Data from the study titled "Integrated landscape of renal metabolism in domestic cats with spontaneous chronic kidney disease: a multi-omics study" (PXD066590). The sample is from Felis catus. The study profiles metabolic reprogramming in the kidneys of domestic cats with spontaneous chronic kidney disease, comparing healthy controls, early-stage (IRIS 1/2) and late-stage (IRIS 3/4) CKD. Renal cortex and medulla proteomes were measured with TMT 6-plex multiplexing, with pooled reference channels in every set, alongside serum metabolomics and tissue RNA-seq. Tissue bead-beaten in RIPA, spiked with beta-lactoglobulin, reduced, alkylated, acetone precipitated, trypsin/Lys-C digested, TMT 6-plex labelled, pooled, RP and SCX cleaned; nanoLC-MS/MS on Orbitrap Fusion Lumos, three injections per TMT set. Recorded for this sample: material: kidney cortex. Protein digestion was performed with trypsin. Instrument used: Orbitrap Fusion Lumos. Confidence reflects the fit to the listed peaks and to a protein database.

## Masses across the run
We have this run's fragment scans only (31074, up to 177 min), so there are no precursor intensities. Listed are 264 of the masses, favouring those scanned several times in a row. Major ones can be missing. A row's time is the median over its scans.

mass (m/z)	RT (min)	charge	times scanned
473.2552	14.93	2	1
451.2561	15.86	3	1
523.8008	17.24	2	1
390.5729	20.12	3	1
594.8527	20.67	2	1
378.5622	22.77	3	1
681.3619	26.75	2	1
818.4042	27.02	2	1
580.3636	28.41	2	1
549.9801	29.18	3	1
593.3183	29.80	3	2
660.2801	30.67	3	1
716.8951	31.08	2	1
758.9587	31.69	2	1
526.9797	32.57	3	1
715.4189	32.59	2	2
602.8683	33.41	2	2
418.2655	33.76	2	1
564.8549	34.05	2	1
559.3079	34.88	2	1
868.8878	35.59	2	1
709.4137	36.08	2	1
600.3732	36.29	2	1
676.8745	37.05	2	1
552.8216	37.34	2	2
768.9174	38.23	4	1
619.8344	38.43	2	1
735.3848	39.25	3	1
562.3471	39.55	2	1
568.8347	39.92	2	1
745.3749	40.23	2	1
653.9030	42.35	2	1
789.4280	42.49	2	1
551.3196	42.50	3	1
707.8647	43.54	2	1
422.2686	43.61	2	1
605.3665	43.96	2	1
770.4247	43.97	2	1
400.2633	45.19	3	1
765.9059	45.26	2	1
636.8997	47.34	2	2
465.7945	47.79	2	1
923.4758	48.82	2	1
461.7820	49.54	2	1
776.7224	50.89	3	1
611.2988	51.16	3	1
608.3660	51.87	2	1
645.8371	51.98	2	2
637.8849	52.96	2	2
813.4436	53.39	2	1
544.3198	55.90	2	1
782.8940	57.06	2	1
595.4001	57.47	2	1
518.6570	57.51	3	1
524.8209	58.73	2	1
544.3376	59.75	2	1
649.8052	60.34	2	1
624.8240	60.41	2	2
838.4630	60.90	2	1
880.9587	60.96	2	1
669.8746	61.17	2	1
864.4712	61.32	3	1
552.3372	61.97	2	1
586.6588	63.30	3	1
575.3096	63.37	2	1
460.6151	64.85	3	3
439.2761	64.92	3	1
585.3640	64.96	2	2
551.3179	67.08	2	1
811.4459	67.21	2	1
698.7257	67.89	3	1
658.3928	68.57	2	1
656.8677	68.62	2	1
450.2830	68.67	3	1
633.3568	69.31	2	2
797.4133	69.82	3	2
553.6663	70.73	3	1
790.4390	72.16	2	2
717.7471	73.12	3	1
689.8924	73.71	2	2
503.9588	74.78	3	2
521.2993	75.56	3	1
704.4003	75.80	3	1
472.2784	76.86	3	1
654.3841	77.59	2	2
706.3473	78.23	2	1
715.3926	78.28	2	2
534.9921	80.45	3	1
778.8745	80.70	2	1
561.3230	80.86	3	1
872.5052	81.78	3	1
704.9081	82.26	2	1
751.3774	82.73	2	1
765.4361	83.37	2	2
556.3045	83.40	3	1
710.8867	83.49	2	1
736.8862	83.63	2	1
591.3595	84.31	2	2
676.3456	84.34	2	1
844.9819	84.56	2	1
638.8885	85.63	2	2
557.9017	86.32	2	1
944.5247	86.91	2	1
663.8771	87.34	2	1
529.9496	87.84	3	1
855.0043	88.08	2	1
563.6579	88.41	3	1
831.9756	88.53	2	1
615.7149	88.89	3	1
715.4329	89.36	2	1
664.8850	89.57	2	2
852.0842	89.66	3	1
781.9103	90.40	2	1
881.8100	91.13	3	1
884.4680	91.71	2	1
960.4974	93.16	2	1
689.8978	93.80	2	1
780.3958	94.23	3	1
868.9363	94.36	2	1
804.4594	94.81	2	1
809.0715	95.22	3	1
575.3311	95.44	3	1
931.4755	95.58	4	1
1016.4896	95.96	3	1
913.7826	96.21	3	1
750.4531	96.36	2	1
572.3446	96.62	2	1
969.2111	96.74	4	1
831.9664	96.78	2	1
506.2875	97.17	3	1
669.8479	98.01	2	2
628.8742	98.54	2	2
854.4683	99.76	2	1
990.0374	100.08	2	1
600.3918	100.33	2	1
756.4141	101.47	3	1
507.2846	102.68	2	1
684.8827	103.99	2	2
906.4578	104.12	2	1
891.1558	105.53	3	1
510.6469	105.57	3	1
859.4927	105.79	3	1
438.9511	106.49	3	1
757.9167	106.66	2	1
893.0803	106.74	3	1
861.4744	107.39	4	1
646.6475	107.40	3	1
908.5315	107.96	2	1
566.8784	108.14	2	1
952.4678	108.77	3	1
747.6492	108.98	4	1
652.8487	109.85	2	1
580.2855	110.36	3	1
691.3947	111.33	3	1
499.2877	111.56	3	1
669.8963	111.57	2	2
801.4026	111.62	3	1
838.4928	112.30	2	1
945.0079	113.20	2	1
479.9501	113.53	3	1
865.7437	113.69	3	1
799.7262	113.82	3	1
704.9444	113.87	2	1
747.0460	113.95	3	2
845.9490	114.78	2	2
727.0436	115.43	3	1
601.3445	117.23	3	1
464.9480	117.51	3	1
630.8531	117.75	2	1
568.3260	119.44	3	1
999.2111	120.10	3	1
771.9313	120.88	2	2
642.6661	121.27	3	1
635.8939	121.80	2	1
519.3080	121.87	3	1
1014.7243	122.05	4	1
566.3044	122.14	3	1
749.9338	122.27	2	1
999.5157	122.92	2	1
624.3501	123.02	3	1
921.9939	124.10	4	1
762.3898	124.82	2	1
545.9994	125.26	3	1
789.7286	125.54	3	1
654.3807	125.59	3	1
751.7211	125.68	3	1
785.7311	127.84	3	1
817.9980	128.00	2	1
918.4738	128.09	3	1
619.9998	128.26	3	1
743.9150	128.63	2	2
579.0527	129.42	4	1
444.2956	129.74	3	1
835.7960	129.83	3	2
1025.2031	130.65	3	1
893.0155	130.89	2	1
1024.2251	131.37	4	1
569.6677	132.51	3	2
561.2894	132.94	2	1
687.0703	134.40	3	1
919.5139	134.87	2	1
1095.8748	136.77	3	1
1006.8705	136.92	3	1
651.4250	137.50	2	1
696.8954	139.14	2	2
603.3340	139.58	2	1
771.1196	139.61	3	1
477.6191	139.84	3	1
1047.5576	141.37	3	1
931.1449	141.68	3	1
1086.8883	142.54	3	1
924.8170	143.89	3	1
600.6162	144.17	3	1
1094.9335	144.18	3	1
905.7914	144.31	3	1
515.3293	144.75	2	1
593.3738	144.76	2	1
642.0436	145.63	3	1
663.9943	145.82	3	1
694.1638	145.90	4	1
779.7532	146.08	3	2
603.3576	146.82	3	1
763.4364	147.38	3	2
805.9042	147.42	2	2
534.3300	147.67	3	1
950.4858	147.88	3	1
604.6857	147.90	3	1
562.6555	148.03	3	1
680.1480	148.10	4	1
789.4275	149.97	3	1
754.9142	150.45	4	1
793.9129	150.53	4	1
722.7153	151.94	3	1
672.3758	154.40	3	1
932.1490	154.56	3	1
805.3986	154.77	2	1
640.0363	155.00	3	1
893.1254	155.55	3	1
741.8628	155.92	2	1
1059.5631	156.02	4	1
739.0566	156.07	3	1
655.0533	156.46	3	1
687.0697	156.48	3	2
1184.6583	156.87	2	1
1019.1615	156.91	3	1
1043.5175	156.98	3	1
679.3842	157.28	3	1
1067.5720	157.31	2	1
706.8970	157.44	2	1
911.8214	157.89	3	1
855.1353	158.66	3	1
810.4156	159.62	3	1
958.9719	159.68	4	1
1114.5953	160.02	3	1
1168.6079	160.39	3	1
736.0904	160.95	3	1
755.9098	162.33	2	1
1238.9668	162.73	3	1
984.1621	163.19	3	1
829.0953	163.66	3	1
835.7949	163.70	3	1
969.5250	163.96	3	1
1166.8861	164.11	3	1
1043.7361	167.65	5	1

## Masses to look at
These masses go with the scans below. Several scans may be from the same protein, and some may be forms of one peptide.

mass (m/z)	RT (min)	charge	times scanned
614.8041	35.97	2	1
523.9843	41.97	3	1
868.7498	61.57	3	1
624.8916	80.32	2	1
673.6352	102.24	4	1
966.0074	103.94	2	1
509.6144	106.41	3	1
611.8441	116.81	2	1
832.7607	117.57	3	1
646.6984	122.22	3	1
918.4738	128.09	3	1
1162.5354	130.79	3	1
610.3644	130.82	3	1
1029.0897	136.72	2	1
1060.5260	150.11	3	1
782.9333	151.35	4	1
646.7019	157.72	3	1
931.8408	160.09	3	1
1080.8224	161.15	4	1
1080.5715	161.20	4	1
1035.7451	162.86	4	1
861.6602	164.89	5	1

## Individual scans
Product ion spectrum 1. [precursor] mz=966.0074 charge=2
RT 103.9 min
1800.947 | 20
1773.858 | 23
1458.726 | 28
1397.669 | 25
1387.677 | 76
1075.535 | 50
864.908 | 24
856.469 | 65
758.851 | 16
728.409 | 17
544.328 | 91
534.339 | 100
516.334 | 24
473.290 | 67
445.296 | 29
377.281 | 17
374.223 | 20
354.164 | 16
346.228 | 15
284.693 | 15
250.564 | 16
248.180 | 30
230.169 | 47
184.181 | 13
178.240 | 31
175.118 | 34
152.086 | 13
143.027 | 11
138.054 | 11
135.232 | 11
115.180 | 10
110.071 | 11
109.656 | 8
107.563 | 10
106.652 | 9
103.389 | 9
Peak labels: 175.12 [y1], 230.17 [intact tag], 346.23 [a2], 374.22 [b2], 445.30 [a3], 473.29 [b3], 516.33 [a4], 534.34 [y4], 544.33 [b4], 728.41 [b6], 856.47 [b7], 1075.54 [y9], 1387.68 [y12], 1397.67 [b12], 1458.73 [y13]
Matches:
#1 (+229.16)-GSVAPSQPEEADVFLR (prob. 90%)
From: AP2-associated protein kinase 1 (AAK1, A0ABI7ZE85)

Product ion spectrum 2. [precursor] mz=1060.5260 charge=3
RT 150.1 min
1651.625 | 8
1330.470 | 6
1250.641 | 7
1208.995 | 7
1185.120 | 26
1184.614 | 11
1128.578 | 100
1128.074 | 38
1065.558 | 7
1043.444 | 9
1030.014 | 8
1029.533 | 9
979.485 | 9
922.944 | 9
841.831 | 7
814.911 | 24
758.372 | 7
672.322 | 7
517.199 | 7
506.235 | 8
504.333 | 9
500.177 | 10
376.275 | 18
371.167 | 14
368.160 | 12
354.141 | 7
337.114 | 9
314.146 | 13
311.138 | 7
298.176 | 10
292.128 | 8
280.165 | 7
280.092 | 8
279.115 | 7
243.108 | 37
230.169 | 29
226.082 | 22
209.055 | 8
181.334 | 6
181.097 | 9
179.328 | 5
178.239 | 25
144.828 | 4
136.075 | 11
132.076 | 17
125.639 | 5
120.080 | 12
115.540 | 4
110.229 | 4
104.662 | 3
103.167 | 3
Peak labels: 120.08 [F immonium], 136.08 [Y immonium], 226.08 [b2-NH3], 230.17 [intact tag], 243.11 [b2], 280.17 [internal PTV-H2O], 292.13 [internal AGY], 298.18 [internal PTV], 314.15 [b3], 354.14 [b4-NH3], 368.16 [internal GYF], 371.17 [b4], 376.28 [y1], 517.20 [b5-NH3], 758.37 [y8++], 814.91 [y9++], 922.94 [y11++], 979.49 [y12++], 1043.44 [y6], 1128.07 [y15++], 1128.58 [y15++ isotope], 1184.61 [y16++], 1185.12 [y16++ isotope]
Matches:
#1 NQAGYFMLPTVITDIK(+229.16)DESC(+57.02)C(+57.02)MK(+229.16) (prob. 99%)
From: Aldehyde dehydrogenase domain-containing protein (ALDH8A1, A0ABI7X8L8)

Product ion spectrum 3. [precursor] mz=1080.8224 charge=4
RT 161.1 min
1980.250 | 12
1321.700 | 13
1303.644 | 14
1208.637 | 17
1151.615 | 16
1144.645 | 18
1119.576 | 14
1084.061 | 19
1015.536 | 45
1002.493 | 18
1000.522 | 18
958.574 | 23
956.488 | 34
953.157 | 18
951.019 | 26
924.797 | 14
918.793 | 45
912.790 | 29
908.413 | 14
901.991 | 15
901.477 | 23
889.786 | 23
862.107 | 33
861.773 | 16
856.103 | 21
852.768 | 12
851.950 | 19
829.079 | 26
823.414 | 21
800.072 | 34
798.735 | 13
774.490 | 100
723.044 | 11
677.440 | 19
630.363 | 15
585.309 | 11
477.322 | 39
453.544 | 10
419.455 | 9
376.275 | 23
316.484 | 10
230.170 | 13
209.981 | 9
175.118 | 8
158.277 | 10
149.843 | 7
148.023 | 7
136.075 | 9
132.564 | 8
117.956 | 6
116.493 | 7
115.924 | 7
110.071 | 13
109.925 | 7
Peak labels: 110.07 [H immonium], 230.17 [intact tag], 376.28 [y1], 477.32 [y2], 630.36 [b4], 677.44 [y4], 723.04 [b18+++], 774.49 [y5], 800.07 [b20+++], 829.08 [b21+++], 851.95 [b14++], 862.11 [b22+++], 901.48 [b15++], 924.80 [b24+++], 951.02 [b16++], 958.57 [y7-CH4SO], 1002.49 [b8], 1015.54 [b17++], 1084.06 [b18++], 1119.58 [b19++], 1144.65 [y9-CH4SO], 1151.62 [y8], 1208.64 [y9]
Matches:
#1 (+229.16)-TLADAEGDVFRGLQVVEHAC(+57.02)SVTSLLLGETM(+15.99)PSITK(+229.16) with an M+1 precursor (prob. 99%)
From: methylmalonate-semialdehyde dehydrogenase (CoA acylating) (ALDH6A1, A0ABI8AAA9)

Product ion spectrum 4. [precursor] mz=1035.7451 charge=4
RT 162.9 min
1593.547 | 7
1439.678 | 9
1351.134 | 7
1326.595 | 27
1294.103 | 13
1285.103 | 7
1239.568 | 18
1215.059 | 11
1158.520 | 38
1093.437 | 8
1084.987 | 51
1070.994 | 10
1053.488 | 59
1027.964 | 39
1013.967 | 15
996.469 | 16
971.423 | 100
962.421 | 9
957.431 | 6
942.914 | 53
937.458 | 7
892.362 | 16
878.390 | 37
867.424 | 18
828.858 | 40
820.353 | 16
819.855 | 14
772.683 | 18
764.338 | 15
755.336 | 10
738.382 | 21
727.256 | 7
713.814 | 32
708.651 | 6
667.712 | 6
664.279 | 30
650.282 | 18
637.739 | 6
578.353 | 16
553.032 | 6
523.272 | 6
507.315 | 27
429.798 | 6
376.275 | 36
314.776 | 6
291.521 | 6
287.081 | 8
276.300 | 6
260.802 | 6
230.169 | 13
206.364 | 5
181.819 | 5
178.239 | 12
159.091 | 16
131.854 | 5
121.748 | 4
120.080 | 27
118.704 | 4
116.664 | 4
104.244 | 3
Peak labels: 120.08 [F immonium], 159.09 [W immonium], 230.17 [intact tag], 376.28 [y1], 507.32 [y2], 578.35 [y3], 664.28 [b11++], 713.81 [b12++], 738.38 [y4], 755.34 [b13-H2O++], 764.34 [b13++], 819.86 [b14-H2O++], 820.35 [b14-H2O++ isotope], 828.86 [b14++], 867.42 [y5], 878.39 [b15++], 892.36 [b6], 942.91 [b16++], 962.42 [b17-H2O++], 971.42 [b17++], 996.47 [y6], 1027.96 [b18++], 1053.49 [y7], 1084.99 [b19++], 1093.44 [b9], 1158.52 [b20++], 1215.06 [b21++], 1239.57 [y8], 1285.10 [b23-H2O++], 1294.10 [b23++], 1326.60 [y9], 1439.68 [y10]
Matches:
#1 (+229.16)-DSC(+57.02)QGDSGGPHVTEVEGINFLTGIISWGEEC(+57.02)AMK(+229.16) with an M+1 precursor (prob. 99%)
From: Coagulation factor IX (F9, Q6SA95)

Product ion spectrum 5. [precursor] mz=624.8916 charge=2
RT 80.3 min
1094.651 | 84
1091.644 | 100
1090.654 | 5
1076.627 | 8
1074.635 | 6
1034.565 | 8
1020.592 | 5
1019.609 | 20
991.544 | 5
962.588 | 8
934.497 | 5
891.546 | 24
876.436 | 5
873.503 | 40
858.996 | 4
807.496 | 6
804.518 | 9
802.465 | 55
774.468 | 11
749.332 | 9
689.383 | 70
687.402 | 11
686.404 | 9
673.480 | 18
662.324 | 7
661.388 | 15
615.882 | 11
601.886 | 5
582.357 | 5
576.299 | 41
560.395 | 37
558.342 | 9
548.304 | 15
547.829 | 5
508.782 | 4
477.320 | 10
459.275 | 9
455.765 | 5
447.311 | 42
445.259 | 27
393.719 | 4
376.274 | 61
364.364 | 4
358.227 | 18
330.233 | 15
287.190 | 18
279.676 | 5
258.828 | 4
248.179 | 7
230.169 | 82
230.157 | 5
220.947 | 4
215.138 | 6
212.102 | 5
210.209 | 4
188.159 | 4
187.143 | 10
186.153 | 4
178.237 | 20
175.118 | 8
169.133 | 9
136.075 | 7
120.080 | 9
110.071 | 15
Peak labels: 230.17 [intact tag], 287.19 [b1], 330.23 [a2], 358.23 [b2], 376.27 [y1], 445.26 [b3], 447.31 [y2], 548.30 [a4], 560.40 [y3], 576.30 [b4], 615.88 [parent-H2O++], 661.39 [a5], 673.48 [y4], 689.38 [b5], 774.47 [a6], 802.47 [b6], 804.52 [y5], 873.50 [b7], 891.55 [y6], 962.59 [y7]
Matches:
#1 (+229.16)-GASMLLAK(+229.16) (prob. 99%)
From: methylmalonate-semialdehyde dehydrogenase (CoA acylating) (ALDH6A1, A0ABI8AAA9)

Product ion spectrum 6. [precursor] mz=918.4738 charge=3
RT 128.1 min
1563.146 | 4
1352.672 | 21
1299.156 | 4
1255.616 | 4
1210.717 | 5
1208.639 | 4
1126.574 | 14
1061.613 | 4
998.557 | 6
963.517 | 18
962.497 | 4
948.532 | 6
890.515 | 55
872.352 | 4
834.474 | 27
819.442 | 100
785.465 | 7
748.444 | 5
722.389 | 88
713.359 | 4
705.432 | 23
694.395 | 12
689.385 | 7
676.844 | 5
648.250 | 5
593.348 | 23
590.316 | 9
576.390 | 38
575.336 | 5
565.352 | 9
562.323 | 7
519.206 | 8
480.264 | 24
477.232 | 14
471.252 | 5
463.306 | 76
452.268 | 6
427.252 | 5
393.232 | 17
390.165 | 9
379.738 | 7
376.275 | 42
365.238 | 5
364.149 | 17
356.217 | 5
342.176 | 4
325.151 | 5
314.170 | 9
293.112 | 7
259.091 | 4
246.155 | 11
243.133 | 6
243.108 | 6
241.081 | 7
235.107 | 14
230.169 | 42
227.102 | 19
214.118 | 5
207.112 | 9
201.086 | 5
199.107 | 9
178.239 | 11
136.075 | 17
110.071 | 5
Peak labels: 136.08 [Y immonium], 207.11 [a2], 230.17 [intact tag], 235.11 [b2], 314.17 [internal AEL], 342.18 [internal VNQ], 356.22 [internal ELL], 364.15 [b3], 376.28 [y1], 390.17 [internal PEY], 427.25 [internal AELL], 463.31 [y2], 477.23 [b4], 519.21 [internal PEYE], 562.32 [a5], 576.39 [y3], 590.32 [b5], 648.25 [internal PEYEE], 676.84 [y9++], 689.39 [b6], 705.43 [y4], 834.47 [y5], 963.52 [y6], 1126.57 [y7], 1255.62 [y8], 1352.67 [y9]
Matches:
#1 YAELLVSQGVVNQPEYEEEISK(+229.16) (prob. 99%)
From: 2-oxoglutarate dehydrogenase complex component E1 (OGDH, A0ABI7XT75)

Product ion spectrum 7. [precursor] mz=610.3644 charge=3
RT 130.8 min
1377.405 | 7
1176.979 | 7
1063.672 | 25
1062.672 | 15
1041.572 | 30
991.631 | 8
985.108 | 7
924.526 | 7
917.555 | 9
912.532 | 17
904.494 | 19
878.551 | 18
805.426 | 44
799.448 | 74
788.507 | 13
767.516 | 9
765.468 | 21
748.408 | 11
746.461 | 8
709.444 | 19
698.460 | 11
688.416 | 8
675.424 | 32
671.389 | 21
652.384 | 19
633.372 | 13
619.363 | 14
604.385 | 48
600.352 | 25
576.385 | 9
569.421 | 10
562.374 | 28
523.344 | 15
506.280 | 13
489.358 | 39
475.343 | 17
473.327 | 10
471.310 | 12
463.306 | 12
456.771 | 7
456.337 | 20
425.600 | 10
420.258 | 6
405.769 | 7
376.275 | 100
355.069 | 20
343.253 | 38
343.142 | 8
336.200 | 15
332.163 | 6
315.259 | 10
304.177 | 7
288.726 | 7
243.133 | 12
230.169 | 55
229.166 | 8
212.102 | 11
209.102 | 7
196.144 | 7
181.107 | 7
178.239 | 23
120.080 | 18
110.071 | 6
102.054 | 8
Peak labels: 102.05 [E immonium], 230.17 [intact tag], 243.13 [internal LE], 315.26 [a1], 343.25 [b1], 376.28 [y1], 471.31 [b2], 489.36 [y2], 600.35 [b3], 604.39 [y3], 671.39 [b4], 675.42 [y4], 788.51 [y5], 799.45 [b5], 912.53 [b6], 917.56 [y6], 1041.57 [b7]
Matches:
#1 (+229.16)-LQEAQLELADIK(+229.16) (prob. 99%)
From: cGMP-dependent protein kinase interacting domain-containing protein (PPP1R12B, A0ABI7Z753)
Apparently also in the isolation window: (+229.16)-EFIEGVSQFSVK(+229.16) (3+), giving 475.34 [y2], 506.28 [b2], 562.37 [y3], 619.36 [b3], 709.44 [y4], 748.41 [b4], 805.43 [b5], 904.49 [b6], 924.53 [y6]

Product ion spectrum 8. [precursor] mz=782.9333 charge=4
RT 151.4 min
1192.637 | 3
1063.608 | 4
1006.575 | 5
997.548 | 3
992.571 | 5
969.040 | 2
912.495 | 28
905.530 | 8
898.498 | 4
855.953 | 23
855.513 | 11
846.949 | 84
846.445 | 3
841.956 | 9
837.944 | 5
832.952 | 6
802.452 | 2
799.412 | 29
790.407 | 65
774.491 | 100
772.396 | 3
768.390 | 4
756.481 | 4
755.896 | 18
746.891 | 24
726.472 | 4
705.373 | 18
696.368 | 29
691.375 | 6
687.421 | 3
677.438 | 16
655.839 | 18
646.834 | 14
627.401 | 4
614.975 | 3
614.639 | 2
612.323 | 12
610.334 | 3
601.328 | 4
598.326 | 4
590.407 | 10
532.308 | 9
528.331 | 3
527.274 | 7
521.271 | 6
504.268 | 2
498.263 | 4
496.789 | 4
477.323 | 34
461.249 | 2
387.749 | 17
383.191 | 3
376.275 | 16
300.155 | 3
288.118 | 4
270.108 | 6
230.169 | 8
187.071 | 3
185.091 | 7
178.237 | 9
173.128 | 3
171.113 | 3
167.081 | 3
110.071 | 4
Peak labels: 110.07 [H immonium], 167.08 [internal PS-H2O], 171.11 [internal LG], 185.09 [internal PS], 187.07 [internal GE], 230.17 [intact tag], 270.11 [internal GET-H2O], 288.12 [internal GET], 300.16 [internal LGE], 376.28 [y1], 387.75 [y5++], 477.32 [y2], 496.79 [b7++], 528.33 [b3], 532.31 [b8++], 590.41 [y3], 612.32 [b9++], 627.40 [b4], 646.83 [b10-H2O++], 655.84 [b10++], 677.44 [y4], 696.37 [b11-H2O++], 705.37 [b11++], 726.47 [b5], 746.89 [b12-H2O++], 755.90 [b12++], 756.48 [y5-H2O], 774.49 [y5], 790.41 [b13-H2O++], 799.41 [b13++], 846.95 [b14-H2O++], 855.51 [b6], 855.95 [b14++], 905.53 [y6], 912.50 [b15++], 969.04 [b16++], 992.57 [b7], 997.55 [b17++], 1006.58 [y7], 1063.61 [b8], 1192.64 [y9]
Matches:
#1 (+229.16)-GLQVVEHAC(+57.02)SVTSLLLGETMPSITK(+229.16) (prob. 99%)
From: methylmalonate-semialdehyde dehydrogenase (CoA acylating) (ALDH6A1, A0ABI8AAA9)

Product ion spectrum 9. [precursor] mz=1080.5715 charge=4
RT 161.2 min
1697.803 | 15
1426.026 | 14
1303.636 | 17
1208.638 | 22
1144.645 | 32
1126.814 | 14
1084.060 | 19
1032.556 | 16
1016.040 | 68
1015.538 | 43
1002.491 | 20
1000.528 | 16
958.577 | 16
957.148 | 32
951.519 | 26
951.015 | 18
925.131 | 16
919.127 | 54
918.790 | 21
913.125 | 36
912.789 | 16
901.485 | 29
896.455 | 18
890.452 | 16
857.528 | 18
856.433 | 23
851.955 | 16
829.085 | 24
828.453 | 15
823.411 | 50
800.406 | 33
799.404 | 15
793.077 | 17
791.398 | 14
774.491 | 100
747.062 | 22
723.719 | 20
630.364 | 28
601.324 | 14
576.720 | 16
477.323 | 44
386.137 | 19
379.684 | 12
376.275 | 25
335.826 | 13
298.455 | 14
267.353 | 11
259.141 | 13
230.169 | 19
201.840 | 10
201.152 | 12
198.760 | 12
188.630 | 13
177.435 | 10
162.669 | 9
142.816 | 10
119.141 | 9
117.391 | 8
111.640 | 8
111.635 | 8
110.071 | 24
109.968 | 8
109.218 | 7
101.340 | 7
Compared with scan 8, the neutral mass is about 1190.55 Da heavier. Recurring here: that scan's y1, y2 and y5.
Peak labels: 110.07 [H immonium], 230.17 [intact tag], 376.28 [y1], 477.32 [y2], 630.36 [b4], 774.49 [y5], 829.09 [b21+++], 851.96 [b14++], 857.53 [y6-CH4SO], 901.49 [b15++], 951.02 [b16++], 951.52 [b16++ isotope], 958.58 [y7-CH4SO], 1002.49 [b8], 1015.54 [b17++], 1016.04 [b17++ isotope], 1032.56 [y17-H2O++], 1084.06 [b18++], 1144.65 [y9-CH4SO], 1208.64 [y9]
Matches:
#1 (+229.16)-TLADAEGDVFRGLQVVEHAC(+57.02)SVTSLLLGETM(+15.99)PSITK(+229.16) (prob. 90%)
From: methylmalonate-semialdehyde dehydrogenase (CoA acylating) (ALDH6A1, A0ABI8AAA9)

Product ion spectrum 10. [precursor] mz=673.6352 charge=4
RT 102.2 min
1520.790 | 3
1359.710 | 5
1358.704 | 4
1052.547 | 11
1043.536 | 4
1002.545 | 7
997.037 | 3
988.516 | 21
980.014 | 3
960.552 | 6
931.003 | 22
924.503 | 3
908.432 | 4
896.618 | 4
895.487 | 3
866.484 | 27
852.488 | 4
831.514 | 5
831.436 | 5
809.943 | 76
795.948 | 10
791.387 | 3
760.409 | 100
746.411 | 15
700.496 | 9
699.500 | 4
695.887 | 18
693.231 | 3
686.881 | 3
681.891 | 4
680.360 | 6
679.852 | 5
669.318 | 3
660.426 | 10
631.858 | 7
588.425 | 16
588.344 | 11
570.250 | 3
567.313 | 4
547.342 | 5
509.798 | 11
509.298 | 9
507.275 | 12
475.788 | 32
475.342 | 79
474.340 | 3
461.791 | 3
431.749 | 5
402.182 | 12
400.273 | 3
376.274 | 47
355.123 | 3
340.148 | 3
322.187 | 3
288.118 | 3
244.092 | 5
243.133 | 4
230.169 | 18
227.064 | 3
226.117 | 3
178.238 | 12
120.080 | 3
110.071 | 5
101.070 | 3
Peak labels: 101.07 [Q immonium], 120.08 [F immonium], 226.12 [internal PQ], 230.17 [intact tag], 243.13 [internal IE], 244.09 [internal DQ], 376.27 [y1], 475.34 [y2], 475.79 [b4++], 570.25 [internal PQSQE], 588.34 [b6++], 588.43 [y3], 631.86 [b7++], 669.32 [internal PQSQEV], 686.88 [b8-H2O++], 695.89 [b8++], 760.41 [b9++], 809.94 [b10++], 831.51 [y5], 866.48 [b11++], 931.00 [b12++], 960.55 [y6], 980.01 [b13-NH3++], 988.52 [b13++], 1043.54 [b14-H2O++], 1052.55 [b14++]
Matches:
#1 (+229.16)-FESK(+229.16)PQSQEVIEDQIVK(+229.16) (prob. 99%)
From: Myosin light chain kinase, smooth muscle (MYLK, A0ABI7XTJ0)

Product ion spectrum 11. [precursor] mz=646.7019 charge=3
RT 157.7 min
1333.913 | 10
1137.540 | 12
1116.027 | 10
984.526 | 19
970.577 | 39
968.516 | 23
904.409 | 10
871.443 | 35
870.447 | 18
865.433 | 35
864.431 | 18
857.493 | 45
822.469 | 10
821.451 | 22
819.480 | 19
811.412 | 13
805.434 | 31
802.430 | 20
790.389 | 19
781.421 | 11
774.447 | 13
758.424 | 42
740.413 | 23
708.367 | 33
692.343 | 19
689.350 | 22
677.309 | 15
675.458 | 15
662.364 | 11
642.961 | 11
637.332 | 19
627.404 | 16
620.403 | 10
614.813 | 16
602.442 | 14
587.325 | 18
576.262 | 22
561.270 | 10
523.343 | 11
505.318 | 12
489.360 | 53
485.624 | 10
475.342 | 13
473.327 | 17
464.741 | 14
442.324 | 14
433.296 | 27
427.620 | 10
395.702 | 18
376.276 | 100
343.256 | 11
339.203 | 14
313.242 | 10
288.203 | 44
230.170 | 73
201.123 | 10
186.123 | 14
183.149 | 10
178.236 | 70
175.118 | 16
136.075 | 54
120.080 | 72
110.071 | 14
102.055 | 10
Peak labels: 120.08 [F immonium], 136.08 [Y immonium], 175.12 [y1], 230.17 [intact tag], 288.20 [y2], 343.26 [b1], 442.32 [b2], 637.33 [y5], 708.37 [y6], 740.41 [b5-H2O], 758.42 [b5], 821.45 [y7], 857.49 [b6], 968.52 [y8], 970.58 [b7]
Matches:
#1 (+229.16)-LVNDSVLFLAAYDLR (prob. 99%)
From: C-CAP/cofactor C-like domain-containing protein (TBCC, A0ABI8AFA6)

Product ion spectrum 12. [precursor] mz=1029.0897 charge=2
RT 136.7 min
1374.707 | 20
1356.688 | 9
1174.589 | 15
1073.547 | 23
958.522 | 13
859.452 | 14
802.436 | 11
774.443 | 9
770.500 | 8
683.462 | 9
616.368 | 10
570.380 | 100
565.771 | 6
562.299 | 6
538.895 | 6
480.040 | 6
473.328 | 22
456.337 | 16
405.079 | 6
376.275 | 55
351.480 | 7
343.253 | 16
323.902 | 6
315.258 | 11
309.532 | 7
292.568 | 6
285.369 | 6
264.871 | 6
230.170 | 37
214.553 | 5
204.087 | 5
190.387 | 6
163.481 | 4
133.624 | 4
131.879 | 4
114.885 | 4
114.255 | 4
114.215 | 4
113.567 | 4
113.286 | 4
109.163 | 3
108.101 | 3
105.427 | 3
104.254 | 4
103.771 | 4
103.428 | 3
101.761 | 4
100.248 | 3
Peak labels: 230.17 [intact tag], 315.26 [a1], 343.25 [b1], 376.28 [y1], 456.34 [b2], 473.33 [y2], 570.38 [y3], 616.37 [b3], 683.46 [y4], 770.50 [y5], 802.44 [b5], 859.45 [b6], 958.52 [b7], 1073.55 [b8], 1174.59 [b9], 1356.69 [b11-H2O], 1374.71 [b11]
Matches:
#1 (+229.16)-ILC(+57.02)GEGVDTLSLPPK(+229.16) (prob. 99%)
From: Aldehyde dehydrogenase domain-containing protein (ALDH8A1, A0ABI7X8L8)

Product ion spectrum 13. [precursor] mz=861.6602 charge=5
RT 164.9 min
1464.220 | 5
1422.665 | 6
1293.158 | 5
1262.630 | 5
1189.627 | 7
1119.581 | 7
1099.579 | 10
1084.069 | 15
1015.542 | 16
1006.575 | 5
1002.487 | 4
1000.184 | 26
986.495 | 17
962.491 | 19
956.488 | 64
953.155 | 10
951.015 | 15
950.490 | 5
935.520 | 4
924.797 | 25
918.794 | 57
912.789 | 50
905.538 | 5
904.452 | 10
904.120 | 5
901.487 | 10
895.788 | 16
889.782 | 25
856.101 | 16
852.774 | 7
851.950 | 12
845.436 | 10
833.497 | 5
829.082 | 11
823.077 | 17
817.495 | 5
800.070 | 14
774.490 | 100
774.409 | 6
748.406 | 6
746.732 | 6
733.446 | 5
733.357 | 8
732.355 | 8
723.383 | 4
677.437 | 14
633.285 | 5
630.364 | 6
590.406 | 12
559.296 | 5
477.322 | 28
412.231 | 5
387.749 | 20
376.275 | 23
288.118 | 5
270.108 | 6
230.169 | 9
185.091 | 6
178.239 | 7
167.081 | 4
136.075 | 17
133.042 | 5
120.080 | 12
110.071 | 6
Peak labels: 110.07 [H immonium], 120.08 [F immonium], 133.04 [C(cam) immonium], 167.08 [internal PS-H2O], 185.09 [internal PS], 230.17 [intact tag], 270.11 [internal GET-H2O], 288.12 [internal GET], 376.28 [y1], 387.75 [y5++], 477.32 [y2], 590.41 [y3], 630.36 [b4], 677.44 [y4], 746.73 [b19+++], 774.49 [y5], 800.07 [b20+++], 829.08 [b21+++], 851.95 [b14++], 895.79 [b23+++], 901.49 [b15++], 905.54 [y6], 924.80 [b24+++], 951.02 [b16++], 962.49 [b25+++], 1000.18 [b26+++], 1002.49 [b8], 1006.58 [y7], 1015.54 [b17++], 1084.07 [b18++], 1119.58 [b19++]
Matches:
#1 (+229.16)-TLADAEGDVFRGLQVVEHAC(+57.02)SVTSLLLGETMPSITK(+229.16) with an M+1 precursor (prob. 99%)
From: methylmalonate-semialdehyde dehydrogenase (CoA acylating) (ALDH6A1, A0ABI8AAA9)

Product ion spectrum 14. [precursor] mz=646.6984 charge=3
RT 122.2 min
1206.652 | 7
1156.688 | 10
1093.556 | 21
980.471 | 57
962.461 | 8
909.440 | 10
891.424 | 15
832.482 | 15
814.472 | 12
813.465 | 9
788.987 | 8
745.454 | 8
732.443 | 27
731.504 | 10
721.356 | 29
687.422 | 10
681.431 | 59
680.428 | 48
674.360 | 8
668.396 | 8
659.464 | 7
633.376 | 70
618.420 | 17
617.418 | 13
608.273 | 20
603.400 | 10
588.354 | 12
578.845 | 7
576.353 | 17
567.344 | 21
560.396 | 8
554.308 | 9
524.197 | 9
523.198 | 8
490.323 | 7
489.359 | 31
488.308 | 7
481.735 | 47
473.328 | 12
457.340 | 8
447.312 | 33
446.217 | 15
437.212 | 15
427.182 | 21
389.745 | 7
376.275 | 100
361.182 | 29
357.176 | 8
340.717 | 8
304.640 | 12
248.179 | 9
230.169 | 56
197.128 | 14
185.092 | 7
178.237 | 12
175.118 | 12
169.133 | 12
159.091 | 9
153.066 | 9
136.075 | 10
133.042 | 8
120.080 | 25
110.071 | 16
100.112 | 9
Peak labels: 133.04 [C(cam) immonium], 230.17 [intact tag], 357.18 [internal VGEA], 376.28 [y1], 447.31 [y2], 576.35 [y3], 608.27 [b3], 633.38 [y4], 721.36 [b4], 732.44 [y5], 891.42 [b6-H2O], 909.44 [b6], 962.46 [b7-H2O], 980.47 [b7], 1093.56 [b8]
Matches:
#1 (+229.16)-C(+57.02)M(+15.99)ALSTAILVGEAK(+229.16) (prob. 99%)
From: methylmalonate-semialdehyde dehydrogenase (CoA acylating) (ALDH6A1, A0ABI8AAA9)

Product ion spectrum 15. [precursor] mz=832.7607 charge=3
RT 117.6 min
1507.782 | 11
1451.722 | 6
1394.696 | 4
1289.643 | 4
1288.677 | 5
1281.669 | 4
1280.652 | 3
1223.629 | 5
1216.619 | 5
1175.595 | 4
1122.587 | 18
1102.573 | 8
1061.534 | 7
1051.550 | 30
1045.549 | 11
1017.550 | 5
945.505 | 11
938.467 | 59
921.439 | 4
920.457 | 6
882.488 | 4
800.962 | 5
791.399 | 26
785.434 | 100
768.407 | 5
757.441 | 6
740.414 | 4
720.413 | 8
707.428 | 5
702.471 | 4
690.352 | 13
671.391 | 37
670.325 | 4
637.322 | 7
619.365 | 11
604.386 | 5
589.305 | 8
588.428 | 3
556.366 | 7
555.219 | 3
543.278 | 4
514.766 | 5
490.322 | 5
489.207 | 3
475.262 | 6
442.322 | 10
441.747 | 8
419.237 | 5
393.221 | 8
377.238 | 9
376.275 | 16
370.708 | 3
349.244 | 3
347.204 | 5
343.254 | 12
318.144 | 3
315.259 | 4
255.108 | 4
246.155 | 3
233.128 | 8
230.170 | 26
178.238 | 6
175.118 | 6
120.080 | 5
Peak labels: 120.08 [F immonium], 175.12 [y1], 230.17 [intact tag], 246.16 [y2], 315.26 [a1], 318.14 [internal PYG], 343.25 [b1], 347.20 [y3], 442.32 [b2], 475.26 [y5], 489.21 [internal PYGNG], 556.37 [b3], 589.31 [y6], 671.39 [b4], 690.35 [y7], 757.44 [a5], 768.41 [b5-NH3], 785.43 [b5], 791.40 [y8], 882.49 [b6], 920.46 [y9-H2O], 921.44 [y9-NH3], 938.47 [y9], 1017.55 [a7], 1045.55 [b7], 1051.55 [y10], 1102.57 [b8], 1122.59 [y11], 1216.62 [b9], 1223.63 [y12], 1280.65 [y13], 1394.70 [y14], 1451.72 [y15]
Matches:
#1 (+229.16)-IVNDNPYGNGTAIFTTNGATAR (prob. 99%)
From: methylmalonate-semialdehyde dehydrogenase (CoA acylating) (ALDH6A1, A0ABI8AAA9)

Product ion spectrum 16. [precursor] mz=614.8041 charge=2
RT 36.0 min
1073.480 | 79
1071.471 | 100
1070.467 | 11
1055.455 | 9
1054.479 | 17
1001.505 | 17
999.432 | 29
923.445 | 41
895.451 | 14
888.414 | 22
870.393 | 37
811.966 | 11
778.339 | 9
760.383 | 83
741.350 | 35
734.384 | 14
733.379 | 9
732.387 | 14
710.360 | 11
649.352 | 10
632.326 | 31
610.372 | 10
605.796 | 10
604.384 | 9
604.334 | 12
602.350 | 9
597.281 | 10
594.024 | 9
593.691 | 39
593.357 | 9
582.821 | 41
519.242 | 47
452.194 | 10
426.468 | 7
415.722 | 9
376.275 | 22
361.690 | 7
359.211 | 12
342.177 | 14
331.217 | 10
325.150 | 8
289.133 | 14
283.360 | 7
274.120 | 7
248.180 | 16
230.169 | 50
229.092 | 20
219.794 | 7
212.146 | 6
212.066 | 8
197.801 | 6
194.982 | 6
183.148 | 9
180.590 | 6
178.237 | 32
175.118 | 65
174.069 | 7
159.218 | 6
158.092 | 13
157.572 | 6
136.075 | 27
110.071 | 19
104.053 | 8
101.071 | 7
Peak labels: 101.07 [Q immonium], 104.05 [M immonium], 136.08 [Y immonium], 158.09 [y1-NH3], 175.12 [y1], 230.17 [intact tag], 289.13 [y2-NH3], 331.22 [a1], 359.21 [b1], 452.19 [y3-NH3], 519.24 [b2], 597.28 [y4], 604.33 [a3], 605.80 [parent-H2O++], 632.33 [b3], 710.36 [y5], 732.39 [a4], 760.38 [b4], 870.39 [y6], 895.45 [a5], 923.45 [b5], 1054.48 [b6]
Matches:
#1 (+229.16)-EC(+57.02)IQYMR (prob. 99%)
From: Myosin light chain kinase, smooth muscle (MYLK, A0ABI7XTJ0)

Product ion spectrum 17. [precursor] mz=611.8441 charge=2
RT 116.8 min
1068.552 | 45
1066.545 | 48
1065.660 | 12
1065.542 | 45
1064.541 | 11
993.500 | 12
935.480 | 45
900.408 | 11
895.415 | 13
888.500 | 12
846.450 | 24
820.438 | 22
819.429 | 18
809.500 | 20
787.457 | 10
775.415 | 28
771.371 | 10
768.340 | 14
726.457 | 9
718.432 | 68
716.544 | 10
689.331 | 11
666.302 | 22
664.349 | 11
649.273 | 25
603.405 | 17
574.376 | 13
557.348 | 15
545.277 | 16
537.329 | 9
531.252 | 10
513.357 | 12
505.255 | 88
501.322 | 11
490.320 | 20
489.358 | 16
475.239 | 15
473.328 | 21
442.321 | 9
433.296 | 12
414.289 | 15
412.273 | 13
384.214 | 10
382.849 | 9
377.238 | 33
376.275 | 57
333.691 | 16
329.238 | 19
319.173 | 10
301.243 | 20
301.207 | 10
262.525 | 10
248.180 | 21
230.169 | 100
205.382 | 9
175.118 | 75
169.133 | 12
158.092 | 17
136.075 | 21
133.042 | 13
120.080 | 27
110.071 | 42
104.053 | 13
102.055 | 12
Peak labels: 120.08 [F immonium], 133.04 [C(cam) immonium], 158.09 [y1-NH3], 175.12 [y1], 230.17 [intact tag], 377.24 [b1], 490.32 [b2], 505.26 [y4], 603.41 [b3], 718.43 [b4], 846.45 [y7], 935.48 [b6]
Matches:
#1 (+229.16)-FLLDC(+57.02)GIR (prob. 98%)
From: Myosin light chain kinase, smooth muscle (MYLK, A0ABI7XTJ0)

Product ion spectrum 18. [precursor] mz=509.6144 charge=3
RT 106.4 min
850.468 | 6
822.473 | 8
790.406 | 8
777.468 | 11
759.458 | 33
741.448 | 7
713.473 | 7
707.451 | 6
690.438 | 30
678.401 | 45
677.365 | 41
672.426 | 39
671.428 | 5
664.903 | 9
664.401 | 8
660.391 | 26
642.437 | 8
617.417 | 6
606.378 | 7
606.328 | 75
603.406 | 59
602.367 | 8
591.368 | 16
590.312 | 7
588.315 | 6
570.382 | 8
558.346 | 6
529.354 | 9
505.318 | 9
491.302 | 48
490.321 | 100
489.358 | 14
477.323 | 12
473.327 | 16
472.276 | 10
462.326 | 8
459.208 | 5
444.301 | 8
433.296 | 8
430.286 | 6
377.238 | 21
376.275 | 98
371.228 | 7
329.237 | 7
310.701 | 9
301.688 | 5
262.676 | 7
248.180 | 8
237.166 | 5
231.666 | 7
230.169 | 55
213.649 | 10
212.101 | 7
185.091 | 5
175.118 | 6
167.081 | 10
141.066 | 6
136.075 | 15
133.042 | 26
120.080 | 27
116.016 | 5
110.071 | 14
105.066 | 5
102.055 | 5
Peak labels: 120.08 [F immonium], 133.04 [C(cam) immonium], 230.17 [intact tag], 376.28 [y1], 377.24 [b1], 462.33 [a2], 490.32 [b2], 491.30 [y2], 588.32 [y3-H2O], 603.41 [b3], 606.33 [y3], 672.43 [b4-H2O], 677.37 [y4], 690.44 [b4], 822.47 [a5], 850.47 [b5]
Matches:
#1 (+229.16)-FILSC(+57.02)ADDK(+229.16) (prob. 99%)
From: Platelet-activating factor acetylhydrolase IB subunit beta (PAFAH1B1, B0LSW3)

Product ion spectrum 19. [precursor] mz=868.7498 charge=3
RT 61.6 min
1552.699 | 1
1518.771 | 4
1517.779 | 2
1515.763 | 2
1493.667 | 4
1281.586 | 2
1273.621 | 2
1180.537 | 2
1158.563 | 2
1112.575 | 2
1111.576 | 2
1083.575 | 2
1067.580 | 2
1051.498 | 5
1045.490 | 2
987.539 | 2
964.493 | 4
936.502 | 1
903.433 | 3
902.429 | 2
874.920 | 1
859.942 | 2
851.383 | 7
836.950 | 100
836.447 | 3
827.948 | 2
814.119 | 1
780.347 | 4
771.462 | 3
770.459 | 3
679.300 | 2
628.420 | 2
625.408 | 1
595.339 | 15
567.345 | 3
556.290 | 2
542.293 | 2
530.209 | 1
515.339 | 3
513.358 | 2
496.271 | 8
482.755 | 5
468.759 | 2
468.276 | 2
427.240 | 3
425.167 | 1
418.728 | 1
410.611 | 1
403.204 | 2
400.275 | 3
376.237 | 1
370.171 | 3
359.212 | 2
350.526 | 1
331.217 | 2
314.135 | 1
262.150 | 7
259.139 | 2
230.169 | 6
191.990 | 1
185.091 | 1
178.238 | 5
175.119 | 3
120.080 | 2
Peak labels: 120.08 [F immonium], 175.12 [y1], 230.17 [intact tag], 262.15 [y2], 314.14 [internal PDT], 331.22 [a1], 359.21 [b1], 370.17 [internal PSGQ], 418.73 [b6++], 468.28 [a2], 482.76 [b7++], 496.27 [b2], 530.21 [internal PDTES], 556.29 [b8++], 567.35 [a3], 595.34 [b3], 679.30 [y7], 780.35 [y8], 836.45 [b6], 851.38 [y9], 1051.50 [y11], 1083.58 [a8], 1111.58 [b8], 1112.58 [b8 isotope], 1180.54 [y12], 1281.59 [y13], 1493.67 [y15]
Matches:
#1 (+229.16)-EHVPSGQFPDTESLATSGTGDSR (prob. 99%)
From: CBM20 domain-containing protein (STBD1, A0ABI7YLS5)

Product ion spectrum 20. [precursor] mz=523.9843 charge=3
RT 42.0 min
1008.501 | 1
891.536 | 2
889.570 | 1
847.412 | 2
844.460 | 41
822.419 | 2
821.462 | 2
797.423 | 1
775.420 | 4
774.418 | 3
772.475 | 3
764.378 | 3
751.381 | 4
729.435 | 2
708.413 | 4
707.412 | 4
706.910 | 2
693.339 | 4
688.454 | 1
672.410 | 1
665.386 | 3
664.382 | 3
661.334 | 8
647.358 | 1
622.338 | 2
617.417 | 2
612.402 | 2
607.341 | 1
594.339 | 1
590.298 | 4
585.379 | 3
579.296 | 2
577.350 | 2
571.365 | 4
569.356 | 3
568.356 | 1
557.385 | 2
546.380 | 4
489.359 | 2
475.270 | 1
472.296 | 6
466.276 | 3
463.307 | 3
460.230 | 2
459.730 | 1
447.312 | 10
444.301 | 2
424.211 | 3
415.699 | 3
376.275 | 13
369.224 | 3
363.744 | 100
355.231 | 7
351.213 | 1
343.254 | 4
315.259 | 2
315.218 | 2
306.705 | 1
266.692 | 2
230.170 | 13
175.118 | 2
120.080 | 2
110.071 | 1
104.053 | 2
Peak labels: 230.17 [intact tag], 266.69 [y2++], 306.71 [y3-NH3++], 315.22 [y3++], 315.26 [a1], 343.25 [b1], 351.21 [internal PPR], 355.23 [y4-NH3++], 363.74 [y4++], 376.28 [y1], 444.30 [a2], 472.30 [b2], 557.39 [a3], 585.38 [b3], 612.40 [y3-NH3], 672.41 [b4], 729.44 [b5], 844.46 [b6]
Matches:
#1 (+229.16)-LELSGDPPRK(+229.16) (prob. 99%)
From: Myosin light chain kinase, smooth muscle (MYLK, A0ABI7XTJ0)

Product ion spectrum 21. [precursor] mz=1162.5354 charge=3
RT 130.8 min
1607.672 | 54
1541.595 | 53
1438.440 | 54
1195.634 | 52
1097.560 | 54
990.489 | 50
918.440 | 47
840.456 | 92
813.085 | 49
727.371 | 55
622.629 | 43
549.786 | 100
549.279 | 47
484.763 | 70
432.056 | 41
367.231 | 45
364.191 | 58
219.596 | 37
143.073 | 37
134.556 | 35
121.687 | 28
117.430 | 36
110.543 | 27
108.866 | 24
Peak labels: 364.19 [b4++], 367.23 [b1], 484.76 [b6++], 549.28 [b7++], 727.37 [b4], 840.46 [b5], 918.44 [y8], 1097.56 [b7]
Matches:
#1 (+229.16)-HSLC(+57.02)IQEVFPEDTGTYTC(+57.02)EAWNSAGEVR (prob. 60%)
#2 something else (prob. 40%)
From: Myosin light chain kinase, smooth muscle (MYLK, A0ABI7XTJ0), if the peptide is right

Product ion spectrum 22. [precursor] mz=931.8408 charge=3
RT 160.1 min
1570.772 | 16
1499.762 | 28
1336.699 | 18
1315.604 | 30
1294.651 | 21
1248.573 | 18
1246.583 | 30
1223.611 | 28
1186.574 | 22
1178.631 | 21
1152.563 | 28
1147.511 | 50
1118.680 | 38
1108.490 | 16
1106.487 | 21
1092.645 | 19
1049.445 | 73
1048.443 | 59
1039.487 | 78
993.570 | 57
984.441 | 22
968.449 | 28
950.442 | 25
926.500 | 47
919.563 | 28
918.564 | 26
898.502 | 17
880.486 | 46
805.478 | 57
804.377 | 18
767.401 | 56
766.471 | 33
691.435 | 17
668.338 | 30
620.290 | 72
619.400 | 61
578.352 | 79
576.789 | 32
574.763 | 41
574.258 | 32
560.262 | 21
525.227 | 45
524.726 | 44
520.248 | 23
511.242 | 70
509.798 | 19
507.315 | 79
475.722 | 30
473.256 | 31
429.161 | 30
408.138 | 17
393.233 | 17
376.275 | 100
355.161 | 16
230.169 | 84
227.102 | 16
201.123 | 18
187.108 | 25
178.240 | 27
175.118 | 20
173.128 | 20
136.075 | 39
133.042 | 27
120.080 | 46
Peak labels: 230.17 [intact tag], 376.28 [y1], 429.16 [internal PSED], 473.26 [b2], 507.32 [y2], 578.35 [y3], 620.29 [b3], 691.44 [y4], 804.38 [b5], 805.48 [y5], 918.56 [y6], 919.56 [y6 isotope], 984.44 [b7-CH4SO], 1048.44 [b7], 1049.45 [b7 isotope], 1118.68 [y8], 1147.51 [b8], 1246.58 [b9], 1315.60 [b10-H2O]
Matches:
#1 (+229.16)-QDM(+15.99)PSEDVVSLQVSLINLAMK(+229.16) with an M+2 precursor (prob. 99%)
From: Vacuolar protein sorting-associated protein 35 (VPS35, A0ABI7W6R7)

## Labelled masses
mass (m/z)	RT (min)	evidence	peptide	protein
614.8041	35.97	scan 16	(+229.16)-EC(+57.02)IQYMR	MYLK
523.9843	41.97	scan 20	(+229.16)-LELSGDPPRK(+229.16)	MYLK
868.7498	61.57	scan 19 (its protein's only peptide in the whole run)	(+229.16)-EHVPSGQFPDTESLATSGTGDSR	STBD1 (rests on one peptide)
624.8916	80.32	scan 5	(+229.16)-GASMLLAK(+229.16)	ALDH6A1
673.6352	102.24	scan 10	(+229.16)-FESK(+229.16)PQSQEVIEDQIVK(+229.16)	MYLK
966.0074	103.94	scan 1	(+229.16)-GSVAPSQPEEADVFLR	AAK1
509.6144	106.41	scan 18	(+229.16)-FILSC(+57.02)ADDK(+229.16)	PAFAH1B1
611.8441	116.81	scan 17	(+229.16)-FLLDC(+57.02)GIR	MYLK
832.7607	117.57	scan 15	(+229.16)-IVNDNPYGNGTAIFTTNGATAR	ALDH6A1
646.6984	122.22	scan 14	(+229.16)-C(+57.02)M(+15.99)ALSTAILVGEAK(+229.16)	ALDH6A1
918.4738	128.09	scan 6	YAELLVSQGVVNQPEYEEEISK(+229.16)	OGDH
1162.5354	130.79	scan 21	(+229.16)-HSLC(+57.02)IQEVFPEDTGTYTC(+57.02)EAWNSAGEVR (uncertain)	MYLK, if the peptide is right
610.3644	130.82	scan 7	(+229.16)-LQEAQLELADIK(+229.16)	PPP1R12B
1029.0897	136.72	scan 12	(+229.16)-ILC(+57.02)GEGVDTLSLPPK(+229.16)	ALDH8A1
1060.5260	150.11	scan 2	NQAGYFMLPTVITDIK(+229.16)DESC(+57.02)C(+57.02)MK(+229.16)	ALDH8A1
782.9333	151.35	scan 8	(+229.16)-GLQVVEHAC(+57.02)SVTSLLLGETMPSITK(+229.16)	ALDH6A1
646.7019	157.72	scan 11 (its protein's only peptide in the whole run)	(+229.16)-LVNDSVLFLAAYDLR	TBCC (rests on one peptide)
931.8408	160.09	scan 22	(+229.16)-QDM(+15.99)PSEDVVSLQVSLINLAMK(+229.16) with an M+2 precursor	VPS35
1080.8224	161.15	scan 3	(+229.16)-TLADAEGDVFRGLQVVEHAC(+57.02)SVTSLLLGETM(+15.99)PSITK(+229.16) with an M+1 precursor	ALDH6A1
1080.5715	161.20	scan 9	(+229.16)-TLADAEGDVFRGLQVVEHAC(+57.02)SVTSLLLGETM(+15.99)PSITK(+229.16)	ALDH6A1
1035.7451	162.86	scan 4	(+229.16)-DSC(+57.02)QGDSGGPHVTEVEGINFLTGIISWGEEC(+57.02)AMK(+229.16) with an M+1 precursor	F9
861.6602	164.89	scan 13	(+229.16)-TLADAEGDVFRGLQVVEHAC(+57.02)SVTSLLLGETMPSITK(+229.16) with an M+1 precursor	ALDH6A1

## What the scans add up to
- Scans 2 and 12: 2 peptides of Aldehyde dehydrogenase domain-containing protein (ALDH8A1, A0ABI7X8L8). These scans cover residues 383-420 of its 518 residues.
- Scans 3, 5, 8, 9, 13, 14 and 15: 5 peptides of methylmalonate-semialdehyde dehydrogenase (CoA acylating) (ALDH6A1, A0ABI8AAA9). These scans cover residues 165-200, 251-258, 352-365 and 472-493 of its 570 residues.
- Scans 10, 16, 17 and 20: 4 peptides of Myosin light chain kinase, smooth muscle (MYLK, A0ABI7XTJ0). These scans cover residues 90-97, 333-342, 427-443 and 1692-1698 of its 2047 residues. Scan 21 may belong here too.